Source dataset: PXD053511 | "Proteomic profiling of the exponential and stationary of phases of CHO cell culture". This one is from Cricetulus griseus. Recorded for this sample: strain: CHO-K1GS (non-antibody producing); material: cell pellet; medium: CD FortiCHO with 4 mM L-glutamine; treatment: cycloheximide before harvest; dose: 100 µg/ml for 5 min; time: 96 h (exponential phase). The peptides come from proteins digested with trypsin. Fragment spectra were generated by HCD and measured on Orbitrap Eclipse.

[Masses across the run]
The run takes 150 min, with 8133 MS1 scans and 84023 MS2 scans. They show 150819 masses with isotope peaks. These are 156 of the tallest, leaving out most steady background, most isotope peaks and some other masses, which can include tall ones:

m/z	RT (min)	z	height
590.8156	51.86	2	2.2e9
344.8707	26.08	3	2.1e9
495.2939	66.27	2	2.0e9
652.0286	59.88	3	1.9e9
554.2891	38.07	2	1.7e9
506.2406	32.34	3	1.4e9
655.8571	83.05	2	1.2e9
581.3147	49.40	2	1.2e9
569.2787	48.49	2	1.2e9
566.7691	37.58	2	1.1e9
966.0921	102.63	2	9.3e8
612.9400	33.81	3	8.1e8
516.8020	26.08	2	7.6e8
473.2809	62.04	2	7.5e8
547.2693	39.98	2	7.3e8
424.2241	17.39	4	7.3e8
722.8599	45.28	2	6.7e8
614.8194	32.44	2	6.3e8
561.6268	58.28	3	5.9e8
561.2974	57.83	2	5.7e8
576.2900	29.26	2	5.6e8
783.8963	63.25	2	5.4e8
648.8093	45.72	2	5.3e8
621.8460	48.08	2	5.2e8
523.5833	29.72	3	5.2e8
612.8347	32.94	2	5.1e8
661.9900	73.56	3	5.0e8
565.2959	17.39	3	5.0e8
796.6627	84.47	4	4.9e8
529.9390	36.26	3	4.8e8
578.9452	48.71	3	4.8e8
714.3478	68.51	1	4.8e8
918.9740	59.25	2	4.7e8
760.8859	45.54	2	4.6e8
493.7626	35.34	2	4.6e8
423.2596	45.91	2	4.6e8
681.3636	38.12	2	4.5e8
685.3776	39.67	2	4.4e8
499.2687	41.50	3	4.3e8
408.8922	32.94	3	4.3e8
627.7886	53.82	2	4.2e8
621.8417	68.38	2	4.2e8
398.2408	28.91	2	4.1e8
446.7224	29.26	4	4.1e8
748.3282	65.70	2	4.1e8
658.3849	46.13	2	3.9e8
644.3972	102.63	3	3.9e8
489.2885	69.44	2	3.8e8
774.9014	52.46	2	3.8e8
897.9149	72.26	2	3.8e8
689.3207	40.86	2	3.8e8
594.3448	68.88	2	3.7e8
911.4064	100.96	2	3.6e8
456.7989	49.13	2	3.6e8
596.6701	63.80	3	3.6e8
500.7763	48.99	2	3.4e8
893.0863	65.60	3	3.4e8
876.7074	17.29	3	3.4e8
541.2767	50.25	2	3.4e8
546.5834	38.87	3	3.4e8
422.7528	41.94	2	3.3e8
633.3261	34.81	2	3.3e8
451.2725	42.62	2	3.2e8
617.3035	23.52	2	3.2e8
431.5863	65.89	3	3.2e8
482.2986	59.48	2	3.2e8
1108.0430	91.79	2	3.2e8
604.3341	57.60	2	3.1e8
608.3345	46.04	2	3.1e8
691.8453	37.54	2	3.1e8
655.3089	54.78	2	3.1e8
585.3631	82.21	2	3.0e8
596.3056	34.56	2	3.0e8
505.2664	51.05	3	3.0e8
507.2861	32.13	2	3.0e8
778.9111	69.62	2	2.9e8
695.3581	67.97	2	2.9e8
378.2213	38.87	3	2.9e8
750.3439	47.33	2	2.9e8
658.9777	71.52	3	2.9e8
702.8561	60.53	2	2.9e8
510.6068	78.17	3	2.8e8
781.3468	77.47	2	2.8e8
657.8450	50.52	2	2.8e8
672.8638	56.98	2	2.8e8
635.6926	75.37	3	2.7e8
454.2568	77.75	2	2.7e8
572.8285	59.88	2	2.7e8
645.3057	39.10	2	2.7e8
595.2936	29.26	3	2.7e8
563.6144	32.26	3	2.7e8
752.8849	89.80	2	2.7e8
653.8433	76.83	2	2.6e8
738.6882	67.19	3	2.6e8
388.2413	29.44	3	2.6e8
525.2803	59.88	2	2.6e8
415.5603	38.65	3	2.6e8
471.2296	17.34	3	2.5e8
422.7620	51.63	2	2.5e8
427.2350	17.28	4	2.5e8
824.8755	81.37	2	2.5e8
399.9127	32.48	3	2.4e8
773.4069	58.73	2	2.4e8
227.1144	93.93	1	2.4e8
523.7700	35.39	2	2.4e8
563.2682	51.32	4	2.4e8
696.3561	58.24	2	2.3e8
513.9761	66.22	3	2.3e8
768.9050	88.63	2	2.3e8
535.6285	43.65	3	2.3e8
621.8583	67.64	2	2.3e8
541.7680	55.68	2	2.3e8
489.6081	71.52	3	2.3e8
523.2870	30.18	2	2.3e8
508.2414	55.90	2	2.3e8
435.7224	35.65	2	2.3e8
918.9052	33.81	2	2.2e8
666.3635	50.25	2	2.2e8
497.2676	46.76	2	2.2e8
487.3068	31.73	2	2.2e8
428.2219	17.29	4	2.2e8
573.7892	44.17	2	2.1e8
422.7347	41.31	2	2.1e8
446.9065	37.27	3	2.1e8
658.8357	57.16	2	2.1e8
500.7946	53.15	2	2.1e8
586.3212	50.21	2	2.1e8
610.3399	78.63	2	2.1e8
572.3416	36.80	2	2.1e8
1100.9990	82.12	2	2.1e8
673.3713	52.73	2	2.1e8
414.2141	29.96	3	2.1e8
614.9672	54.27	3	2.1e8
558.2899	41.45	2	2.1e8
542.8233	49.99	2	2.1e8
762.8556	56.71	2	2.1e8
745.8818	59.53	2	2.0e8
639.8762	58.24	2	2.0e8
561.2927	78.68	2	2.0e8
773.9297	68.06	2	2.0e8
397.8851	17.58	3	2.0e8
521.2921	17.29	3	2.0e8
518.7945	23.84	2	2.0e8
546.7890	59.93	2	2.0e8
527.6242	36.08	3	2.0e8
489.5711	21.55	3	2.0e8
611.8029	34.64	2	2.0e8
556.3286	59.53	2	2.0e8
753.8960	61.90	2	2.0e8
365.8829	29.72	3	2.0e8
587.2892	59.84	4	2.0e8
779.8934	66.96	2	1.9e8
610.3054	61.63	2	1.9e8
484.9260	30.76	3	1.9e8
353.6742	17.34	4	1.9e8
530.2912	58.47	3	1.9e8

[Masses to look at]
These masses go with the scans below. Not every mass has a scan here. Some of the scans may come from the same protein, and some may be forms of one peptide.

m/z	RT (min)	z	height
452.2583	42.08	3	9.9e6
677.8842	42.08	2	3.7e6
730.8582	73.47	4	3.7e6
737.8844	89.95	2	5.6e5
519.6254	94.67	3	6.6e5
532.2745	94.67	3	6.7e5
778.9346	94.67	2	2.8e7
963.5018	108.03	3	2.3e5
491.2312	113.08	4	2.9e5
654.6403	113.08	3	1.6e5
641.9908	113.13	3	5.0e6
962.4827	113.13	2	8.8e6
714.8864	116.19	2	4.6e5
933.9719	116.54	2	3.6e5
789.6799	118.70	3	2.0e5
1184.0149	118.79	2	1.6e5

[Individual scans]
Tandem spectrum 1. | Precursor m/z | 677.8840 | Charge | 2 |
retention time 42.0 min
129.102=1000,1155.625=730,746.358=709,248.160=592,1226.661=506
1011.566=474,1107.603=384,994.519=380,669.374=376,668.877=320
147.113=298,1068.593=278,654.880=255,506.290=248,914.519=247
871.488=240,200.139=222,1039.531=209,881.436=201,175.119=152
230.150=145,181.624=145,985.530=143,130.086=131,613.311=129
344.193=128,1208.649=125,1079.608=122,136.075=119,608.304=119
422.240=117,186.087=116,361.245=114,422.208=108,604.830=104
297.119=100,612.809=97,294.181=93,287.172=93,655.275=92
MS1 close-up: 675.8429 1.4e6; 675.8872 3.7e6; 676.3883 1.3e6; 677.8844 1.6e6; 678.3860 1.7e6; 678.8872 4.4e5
Top hit: KALETYEIIFK (strong, 90%)
Protein: Protein dopey-1 isoform X1 (Dop1a, A0A9J7FS37)
Annotated peaks:
| m/z | ion |
|---|---|
| 129.10 | y1-H2O |
| 130.09 | y1-NH3 |
| 136.08 | Imm-Y |
| 147.11 | y1 |
| 200.14 | b2 |
| 294.18 | y2 |
| 604.83 | b10++ |
| 668.88 | parent-H2O++ |
| 669.37 | parent-NH3++ |
| 1155.63 | y9 |
| 1208.65 | b10 |
| 1226.66 | y10 |

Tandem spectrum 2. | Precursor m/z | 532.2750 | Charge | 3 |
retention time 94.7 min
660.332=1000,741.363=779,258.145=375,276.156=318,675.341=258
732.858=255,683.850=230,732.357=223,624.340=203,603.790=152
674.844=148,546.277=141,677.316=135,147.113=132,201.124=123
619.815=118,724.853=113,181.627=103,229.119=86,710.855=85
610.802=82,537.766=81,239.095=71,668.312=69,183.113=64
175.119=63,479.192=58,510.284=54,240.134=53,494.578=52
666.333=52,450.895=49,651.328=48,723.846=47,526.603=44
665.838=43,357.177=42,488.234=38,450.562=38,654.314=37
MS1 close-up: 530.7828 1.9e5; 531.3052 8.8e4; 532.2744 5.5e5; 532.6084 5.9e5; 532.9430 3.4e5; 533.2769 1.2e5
Top hit: no reliable match

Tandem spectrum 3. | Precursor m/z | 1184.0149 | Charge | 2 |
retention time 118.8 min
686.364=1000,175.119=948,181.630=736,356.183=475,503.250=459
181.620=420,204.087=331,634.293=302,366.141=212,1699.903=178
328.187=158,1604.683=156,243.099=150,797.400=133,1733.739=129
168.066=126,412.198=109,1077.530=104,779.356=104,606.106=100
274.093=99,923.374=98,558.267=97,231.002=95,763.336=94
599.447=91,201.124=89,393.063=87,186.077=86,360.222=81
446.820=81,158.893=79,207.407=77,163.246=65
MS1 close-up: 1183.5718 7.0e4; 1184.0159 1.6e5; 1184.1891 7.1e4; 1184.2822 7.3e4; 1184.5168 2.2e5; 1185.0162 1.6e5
Top hit: (+42.01)-AELFMEC(+57.02)EEEELEPWQQK (strong, 90%)
Protein: Zinc finger protein (H671_xg19975, A0A061I190)
Annotated peaks:
| m/z | ion |
|---|---|
| 243.10 | b2 |
| 328.19 | a3 |
| 356.18 | b3 |
| 412.20 | int(PWQ) |
| 503.25 | b4 |
| 634.29 | b5 |
| 686.36 | y5 |
| 763.34 | b6 |
| 797.40 | y6-H2O |
| 923.37 | b7 |
| 1604.68 | y12 |
| 1733.74 | y13 |

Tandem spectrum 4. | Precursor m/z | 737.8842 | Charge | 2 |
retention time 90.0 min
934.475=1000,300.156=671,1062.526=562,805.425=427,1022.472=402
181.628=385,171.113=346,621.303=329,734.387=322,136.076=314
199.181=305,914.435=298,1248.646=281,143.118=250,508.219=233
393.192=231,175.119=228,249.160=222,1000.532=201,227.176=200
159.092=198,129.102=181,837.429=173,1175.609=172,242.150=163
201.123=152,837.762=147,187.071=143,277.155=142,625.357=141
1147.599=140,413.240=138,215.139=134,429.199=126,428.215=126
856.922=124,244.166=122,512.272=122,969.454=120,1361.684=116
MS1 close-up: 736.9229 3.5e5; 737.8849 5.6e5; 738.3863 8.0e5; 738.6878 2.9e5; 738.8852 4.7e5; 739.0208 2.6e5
Top hit: IGELQEALLDMSR (very strong, 99%)
Protein: Lysosomal cobalamin transporter ABCD4 (Abcd4, A0A9J7G483)
Annotated peaks:
| m/z | ion |
|---|---|
| 143.12 | a2 |
| 171.11 | b2 |
| 175.12 | y1 |
| 187.07 | int(GE) |
| 199.18 | int(LL-CO) |
| 227.18 | int(LL) |
| 242.15 | int(LQ) |
| 300.16 | b3 |
| 393.19 | y3 |
| 413.24 | b4 |
| 428.22 | int(GELQ) |
| 508.22 | y4 |
| 621.30 | y5 |
| 734.39 | y6 |
| 805.43 | y7 |
| 837.43 | b8-NH3 |
| 934.48 | y8 |
| 1062.53 | y9 |
| 1175.61 | y10 |
| 1361.68 | y12 |

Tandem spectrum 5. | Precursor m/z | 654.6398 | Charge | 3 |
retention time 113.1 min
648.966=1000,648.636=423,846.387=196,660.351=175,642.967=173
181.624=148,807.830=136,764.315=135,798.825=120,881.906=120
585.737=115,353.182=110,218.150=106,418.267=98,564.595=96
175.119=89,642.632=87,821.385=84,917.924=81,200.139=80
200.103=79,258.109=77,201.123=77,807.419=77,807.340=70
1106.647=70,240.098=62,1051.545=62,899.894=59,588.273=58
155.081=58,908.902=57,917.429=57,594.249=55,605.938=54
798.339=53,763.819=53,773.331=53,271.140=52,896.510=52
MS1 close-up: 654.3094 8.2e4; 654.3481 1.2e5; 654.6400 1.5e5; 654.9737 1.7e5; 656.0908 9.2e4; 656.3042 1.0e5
Top hit: QAAPC(+57.02)VLFFDELDSIAK with a calcium ion in place of two protons (+37.947 Da); the site is not settled (weak, 40%) or something unlisted (weak, 60%)
Protein: Transitional endoplasmic reticulum ATPase (Vcp, A0A8C2N386), if the peptide is right
Annotated peaks:
| m/z | ion |
|---|---|
| 200.10 | b2 |
| 200.14 | y2-H2O |
| 201.12 | y2-NH3 |
| 218.15 | y2 |
| 271.14 | b3 |
| 418.27 | y4 |
| 564.60 | y14+++ |
| 588.27 | y15+++ |
| 648.64 | parent-H2O+++ |
| 648.97 | parent-NH3+++ |
| 846.39 | y14++ |
| 881.91 | y15++ |
| 917.43 | y16++ |
| 917.92 | y16++ 13C |

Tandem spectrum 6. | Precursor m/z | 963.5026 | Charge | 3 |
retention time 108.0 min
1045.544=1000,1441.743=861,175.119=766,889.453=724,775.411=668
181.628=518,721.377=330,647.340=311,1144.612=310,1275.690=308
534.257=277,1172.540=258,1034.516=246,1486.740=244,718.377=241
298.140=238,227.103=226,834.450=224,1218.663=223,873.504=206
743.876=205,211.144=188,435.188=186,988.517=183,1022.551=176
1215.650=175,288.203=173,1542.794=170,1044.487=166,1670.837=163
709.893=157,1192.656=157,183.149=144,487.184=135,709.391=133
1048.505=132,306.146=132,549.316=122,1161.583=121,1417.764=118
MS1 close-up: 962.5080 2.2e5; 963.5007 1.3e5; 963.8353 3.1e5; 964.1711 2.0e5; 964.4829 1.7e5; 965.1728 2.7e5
Top hit: AAYEVLASTAGLAGATPEAVGVNPENFLR (very strong, 99%)
Protein: Two pore channel protein 2 (Tpcn2, A0A8C2QFV5)
Annotated peaks:
| m/z | ion |
|---|---|
| 175.12 | y1 |
| 227.10 | int(PE) |
| 288.20 | y2 |
| 298.14 | int(PEA) |
| 306.15 | b3 |
| 435.19 | b4 |
| 534.26 | b5 |
| 549.32 | y4 |
| 647.34 | b6 |
| 718.38 | b7 |
| 721.38 | y13++ |
| 775.41 | y6 |
| 889.45 | y7 |
| 988.52 | y8 |
| 1034.52 | b11 |
| 1045.54 | y9 |
| 1144.61 | y10 |
| 1215.65 | y11 |
| 1441.74 | y13 |
| 1542.79 | y14 |
| 1670.84 | y16 |

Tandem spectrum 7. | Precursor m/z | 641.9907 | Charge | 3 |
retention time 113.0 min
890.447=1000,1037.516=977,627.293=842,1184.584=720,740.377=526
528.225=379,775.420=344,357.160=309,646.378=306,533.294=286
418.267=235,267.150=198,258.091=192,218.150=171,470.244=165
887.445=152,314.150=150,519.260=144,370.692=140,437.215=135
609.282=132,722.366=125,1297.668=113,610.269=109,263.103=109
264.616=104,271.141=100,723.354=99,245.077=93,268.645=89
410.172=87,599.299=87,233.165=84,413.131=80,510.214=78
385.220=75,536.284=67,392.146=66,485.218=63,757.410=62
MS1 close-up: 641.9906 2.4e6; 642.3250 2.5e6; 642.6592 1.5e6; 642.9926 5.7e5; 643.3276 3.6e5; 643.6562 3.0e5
Top hit: QAAPC(+57.02)VLFFDELDSIAK (very strong, 99%)
Protein: Transitional endoplasmic reticulum ATPase (Vcp, A0A8C2N386)
Annotated peaks:
| m/z | ion |
|---|---|
| 218.15 | y2 |
| 245.08 | int(DE) |
| 258.09 | int(PC(+57.02)) |
| 263.10 | int(FD) |
| 267.15 | y5++ |
| 271.14 | b3 |
| 357.16 | int(PC(+57.02)V) |
| 392.15 | int(FDE) |
| 410.17 | int(FFD) |
| 418.27 | y4 |
| 437.22 | y8-NH3++ |
| 470.24 | int(PC(+57.02)VL) |
| 510.21 | b5-H2O |
| 519.26 | y9++ |
| 528.23 | b5 |
| 533.29 | y5 |
| 599.30 | a6 |
| 609.28 | b6-H2O |
| 610.27 | b6-NH3 |
| 627.29 | b6 |
| 646.38 | y6 |
| 722.37 | b7-H2O |
| 723.35 | b7-NH3 |
| 740.38 | b7 |
| 757.41 | y7-H2O |
| 775.42 | y7 |
| 887.45 | b8 |
| 890.45 | y8 |
| 1037.52 | y9 |
| 1184.58 | y10 |
| 1297.67 | y11 |

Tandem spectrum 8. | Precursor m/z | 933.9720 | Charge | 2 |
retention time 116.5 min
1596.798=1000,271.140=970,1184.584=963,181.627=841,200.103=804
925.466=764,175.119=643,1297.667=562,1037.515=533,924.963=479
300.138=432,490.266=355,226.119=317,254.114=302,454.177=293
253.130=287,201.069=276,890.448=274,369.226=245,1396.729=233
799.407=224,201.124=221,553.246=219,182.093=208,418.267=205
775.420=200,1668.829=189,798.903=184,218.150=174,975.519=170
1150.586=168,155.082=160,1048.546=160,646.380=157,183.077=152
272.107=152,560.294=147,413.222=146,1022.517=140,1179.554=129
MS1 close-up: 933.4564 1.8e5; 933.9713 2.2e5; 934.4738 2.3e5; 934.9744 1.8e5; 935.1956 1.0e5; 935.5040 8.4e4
Relative to scan 7, the neutral mass is about 57.02 Da lighter. Recurring here: that scan's y2, y4, y6, y7, y8, y9, y10 and y11.
Top hit: QAAPCVLFFDELDSIAK (very strong, 99%)
Protein: Transitional endoplasmic reticulum ATPase (Vcp, A0A8C2N386)
Annotated peaks:
| m/z | ion |
|---|---|
| 182.09 | b2-H2O |
| 183.08 | b2-NH3 |
| 200.10 | b2 |
| 201.07 | int(PC) |
| 201.12 | y2-NH3 |
| 218.15 | y2 |
| 253.13 | b3-H2O |
| 254.11 | b3-NH3 |
| 271.14 | b3 |
| 272.11 | int(APC) |
| 300.14 | int(PCV) |
| 413.22 | int(PCVL) |
| 418.27 | y4 |
| 454.18 | b5-NH3 |
| 553.25 | b6-NH3 |
| 560.29 | int(PCVLF) |
| 646.38 | y6 |
| 775.42 | y7 |
| 798.90 | y14++ |
| 799.41 | y14++ 13C |
| 890.45 | y8 |
| 924.96 | parent-H2O++ |
| 925.47 | parent-H2O++ 13C |
| 1037.52 | y9 |
| 1184.58 | y10 |
| 1297.67 | y11 |
| 1396.73 | y12 |
| 1596.80 | y14 |

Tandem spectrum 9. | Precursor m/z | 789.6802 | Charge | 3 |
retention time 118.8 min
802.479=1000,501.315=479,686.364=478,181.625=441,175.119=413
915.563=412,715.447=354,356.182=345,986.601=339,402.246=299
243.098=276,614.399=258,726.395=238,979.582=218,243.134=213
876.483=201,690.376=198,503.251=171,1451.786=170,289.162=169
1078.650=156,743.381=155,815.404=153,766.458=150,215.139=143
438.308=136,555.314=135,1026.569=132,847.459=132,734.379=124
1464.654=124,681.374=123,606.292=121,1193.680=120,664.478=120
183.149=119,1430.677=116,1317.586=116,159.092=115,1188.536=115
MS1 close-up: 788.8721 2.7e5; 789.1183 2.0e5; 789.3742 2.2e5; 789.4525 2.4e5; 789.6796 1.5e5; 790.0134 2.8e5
The same neutral mass as scan 3, at another charge and at about the same time. Recurring here: that scan's b2, b3, b4 and y5.
Top hit: (+42.01)-AELFMEC(+57.02)EEEELEPWQQK (strong, 90%)
Protein: Zinc finger protein (H671_xg19975, A0A061I190)
Annotated peaks:
| m/z | ion |
|---|---|
| 159.09 | Imm-W |
| 243.10 | b2 |
| 356.18 | b3 |
| 503.25 | b4 |
| 686.36 | y5 |
| 815.40 | y6 |
Probable second peptide in the scan: KPLVIIAEDVDGEALSTLVLNR, charge 3, m/z 789.12; its peaks: y1 175.12, y2 289.16, y3 402.25, b4 438.31, y4 501.32, y5 614.40, b6 664.48, y6 715.45, y7 802.48, y8 915.56, b9 979.58, y9 986.60, b10 1078.65, b11 1193.68

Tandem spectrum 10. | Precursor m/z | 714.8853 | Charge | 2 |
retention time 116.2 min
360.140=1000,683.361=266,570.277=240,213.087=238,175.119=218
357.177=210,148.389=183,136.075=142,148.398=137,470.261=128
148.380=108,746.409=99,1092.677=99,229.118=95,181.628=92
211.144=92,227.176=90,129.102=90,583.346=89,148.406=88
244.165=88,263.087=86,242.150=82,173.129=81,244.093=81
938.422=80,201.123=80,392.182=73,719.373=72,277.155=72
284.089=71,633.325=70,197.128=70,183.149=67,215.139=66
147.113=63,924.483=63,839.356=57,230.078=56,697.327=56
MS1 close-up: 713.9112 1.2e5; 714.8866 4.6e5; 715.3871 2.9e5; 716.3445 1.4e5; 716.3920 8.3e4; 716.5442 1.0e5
Top hit: LDQLIYIPLPDE (very strong, 99%)
Protein: Transitional endoplasmic reticulum ATPase (Vcp, A0A8C2N386)
Annotated peaks:
| m/z | ion |
|---|---|
| 136.08 | Imm-Y |
| 183.15 | int(IP-CO) |
| 201.12 | a2 |
| 211.14 | int(IP) |
| 213.09 | int(PD) |
| 227.18 | int(LI) |
| 229.12 | b2 |
| 242.15 | int(QL) |
| 244.09 | int(DQ) |
| 263.09 | y2 |
| 277.16 | int(IY) |
| 357.18 | b3 |
| 360.14 | y3 |
| 470.26 | b4 |
| 570.28 | y5 |
| 583.35 | b5 |
| 683.36 | y6 |
| 746.41 | b6 |

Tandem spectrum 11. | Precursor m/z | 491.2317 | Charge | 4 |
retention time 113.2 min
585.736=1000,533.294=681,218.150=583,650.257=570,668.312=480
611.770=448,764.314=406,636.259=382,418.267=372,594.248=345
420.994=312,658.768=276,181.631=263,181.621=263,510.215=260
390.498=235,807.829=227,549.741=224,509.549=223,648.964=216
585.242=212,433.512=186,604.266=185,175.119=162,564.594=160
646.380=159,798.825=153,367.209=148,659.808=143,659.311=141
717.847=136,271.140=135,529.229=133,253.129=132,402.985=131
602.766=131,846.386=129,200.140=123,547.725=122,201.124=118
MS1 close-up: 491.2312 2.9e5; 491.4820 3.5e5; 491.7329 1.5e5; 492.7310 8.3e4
Compared with scan 7, the neutral mass is about 37.95 Da heavier. The peaks in common include scan 7's b3, y2, y4, y5 and y6.
Top hit: QAAPC(+57.02)VLFFDELDSIAK + a calcium ion in place of two protons (+37.947 Da) (site open) (strong, 90%)
Protein: Transitional endoplasmic reticulum ATPase (Vcp, A0A8C2N386)
Annotated peaks:
| m/z | ion |
|---|---|
| 200.14 | y2-H2O |
| 201.12 | y2-NH3 |
| 218.15 | y2 |
| 253.13 | b3-H2O |
| 271.14 | b3 |
| 418.27 | y4 |
| 510.22 | b5-H2O |
| 529.23 | y9-H2O++ |
| 533.29 | y5 |
| 602.77 | y10-H2O++ |
| 611.77 | y10++ |
| 646.38 | y6 |
| 659.31 | y11-H2O++ |
| 659.81 | y11-H2O++ 13C |
| 668.31 | y11++ |
| 717.85 | y12++ |
| 846.39 | y14++ |

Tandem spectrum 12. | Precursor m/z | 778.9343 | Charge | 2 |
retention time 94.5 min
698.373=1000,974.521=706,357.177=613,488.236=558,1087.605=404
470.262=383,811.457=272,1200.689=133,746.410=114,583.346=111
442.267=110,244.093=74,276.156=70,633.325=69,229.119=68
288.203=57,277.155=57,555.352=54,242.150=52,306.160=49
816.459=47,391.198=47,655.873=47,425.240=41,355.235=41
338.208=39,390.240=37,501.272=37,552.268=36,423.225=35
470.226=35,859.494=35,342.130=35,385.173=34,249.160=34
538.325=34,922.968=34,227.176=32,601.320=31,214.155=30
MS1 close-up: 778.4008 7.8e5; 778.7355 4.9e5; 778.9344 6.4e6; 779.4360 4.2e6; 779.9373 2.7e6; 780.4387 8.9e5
Compared with scan 10, this peptide measures about 128.10 Da heavier. Shared peaks include that scan's b2, b3, b4, b5 and b6. Moved by the same mass: scan 10's y3 to 488.24 (y4 here), y5 to 698.37 (y6 here), y6 to 811.46 (y7 here).
Top hit: LDQLIYIPLPDEK (very strong, 99%)
Protein: Transitional endoplasmic reticulum ATPase (Vcp, A0A8C2N386)
Annotated peaks:
| m/z | ion |
|---|---|
| 214.16 | int(QL-CO) |
| 227.18 | int(LI) |
| 229.12 | b2 |
| 242.15 | int(QL) |
| 244.09 | int(DQ) |
| 249.16 | int(IY-CO) |
| 276.16 | y2 |
| 277.16 | int(IY) |
| 342.13 | int(PDE) |
| 355.24 | int(QLI) |
| 357.18 | b3 |
| 390.24 | int(LIY) |
| 423.23 | int(PLPD) |
| 442.27 | a4 |
| 470.23 | y4-H2O |
| 470.26 | b4 |
| 488.24 | y4 |
| 552.27 | int(PLPDE) |
| 555.35 | a5 |
| 583.35 | b5 |
| 601.32 | y5 |
| 655.87 | y11-H2O++ |
| 698.37 | y6 |
| 746.41 | b6 |
| 811.46 | y7 |
| 859.49 | b7 |
| 974.52 | y8 |
| 1087.61 | y9 |
| 1200.69 | y10 |

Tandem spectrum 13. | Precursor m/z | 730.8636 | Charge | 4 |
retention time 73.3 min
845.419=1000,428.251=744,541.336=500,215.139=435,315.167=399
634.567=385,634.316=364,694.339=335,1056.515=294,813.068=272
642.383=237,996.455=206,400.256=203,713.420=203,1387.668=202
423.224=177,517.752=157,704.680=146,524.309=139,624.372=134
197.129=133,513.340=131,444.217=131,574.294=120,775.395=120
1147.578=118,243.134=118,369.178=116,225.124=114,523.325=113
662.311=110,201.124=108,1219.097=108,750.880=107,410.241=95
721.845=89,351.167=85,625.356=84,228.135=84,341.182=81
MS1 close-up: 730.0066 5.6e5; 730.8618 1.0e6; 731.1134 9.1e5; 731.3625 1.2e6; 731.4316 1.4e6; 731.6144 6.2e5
Top hit: EIGSPPLDPTEHFLPEEEKLTEQER (strong, 90%)
Protein: KIF-binding protein (Kifbp, A0A3L7IP50)
Annotated peaks:
| m/z | ion |
|---|---|
| 215.14 | a2 |
| 225.12 | b2-H2O |
| 243.13 | b2 |
| 369.18 | b4-H2O |
| 423.22 | int(PPLD) |
| 662.31 | y5 |
| 694.34 | y11++ |
| 704.68 | y17+++ |
| 750.88 | y12++ |
| 775.40 | y6 |
| 813.07 | y20+++ |
| 845.42 | y21+++ |
| 1056.52 | y17++ |
| 1219.10 | y20++ |
| 1387.67 | y11 |

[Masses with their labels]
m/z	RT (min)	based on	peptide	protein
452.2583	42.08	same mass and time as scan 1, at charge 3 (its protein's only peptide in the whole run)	KALETYEIIFK	Dop1a (rests on one peptide)
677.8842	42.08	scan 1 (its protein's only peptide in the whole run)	KALETYEIIFK	Dop1a (rests on one peptide)
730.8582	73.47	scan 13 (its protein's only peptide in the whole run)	EIGSPPLDPTEHFLPEEEKLTEQER	Kifbp (rests on one peptide)
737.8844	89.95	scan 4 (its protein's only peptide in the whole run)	IGELQEALLDMSR	Abcd4 (rests on one peptide)
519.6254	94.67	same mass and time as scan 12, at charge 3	LDQLIYIPLPDEK	Vcp
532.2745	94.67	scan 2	unknown	-
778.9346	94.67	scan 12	LDQLIYIPLPDEK	Vcp
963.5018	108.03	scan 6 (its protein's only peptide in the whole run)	AAYEVLASTAGLAGATPEAVGVNPENFLR	Tpcn2 (rests on one peptide)
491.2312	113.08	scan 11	QAAPC(+57.02)VLFFDELDSIAK with a calcium ion in place of two protons (+37.947 Da); the site is not settled	Vcp
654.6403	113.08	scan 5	QAAPC(+57.02)VLFFDELDSIAK + a calcium ion in place of two protons (+37.947 Da) (site open) (only a guess)	Vcp, if the peptide is right
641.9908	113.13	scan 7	QAAPC(+57.02)VLFFDELDSIAK	Vcp
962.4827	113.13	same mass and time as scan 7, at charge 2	QAAPC(+57.02)VLFFDELDSIAK	Vcp
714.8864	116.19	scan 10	LDQLIYIPLPDE	Vcp
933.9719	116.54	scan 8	QAAPCVLFFDELDSIAK	Vcp
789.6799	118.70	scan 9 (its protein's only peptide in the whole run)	(+42.01)-AELFMEC(+57.02)EEEELEPWQQK	Zinc finger protein (A0A061I190) (rests on one peptide)
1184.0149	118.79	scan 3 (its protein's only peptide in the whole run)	(+42.01)-AELFMEC(+57.02)EEEELEPWQQK	Zinc finger protein (A0A061I190) (rests on one peptide)

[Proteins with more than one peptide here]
- Scans 7, 8, 10, 11 and 12: 3 peptides of Transitional endoplasmic reticulum ATPase (Vcp, A0A8C2N386). These scans cover residues 568-584 and 639-651 of its 806 residues. Scan 5 may belong here too.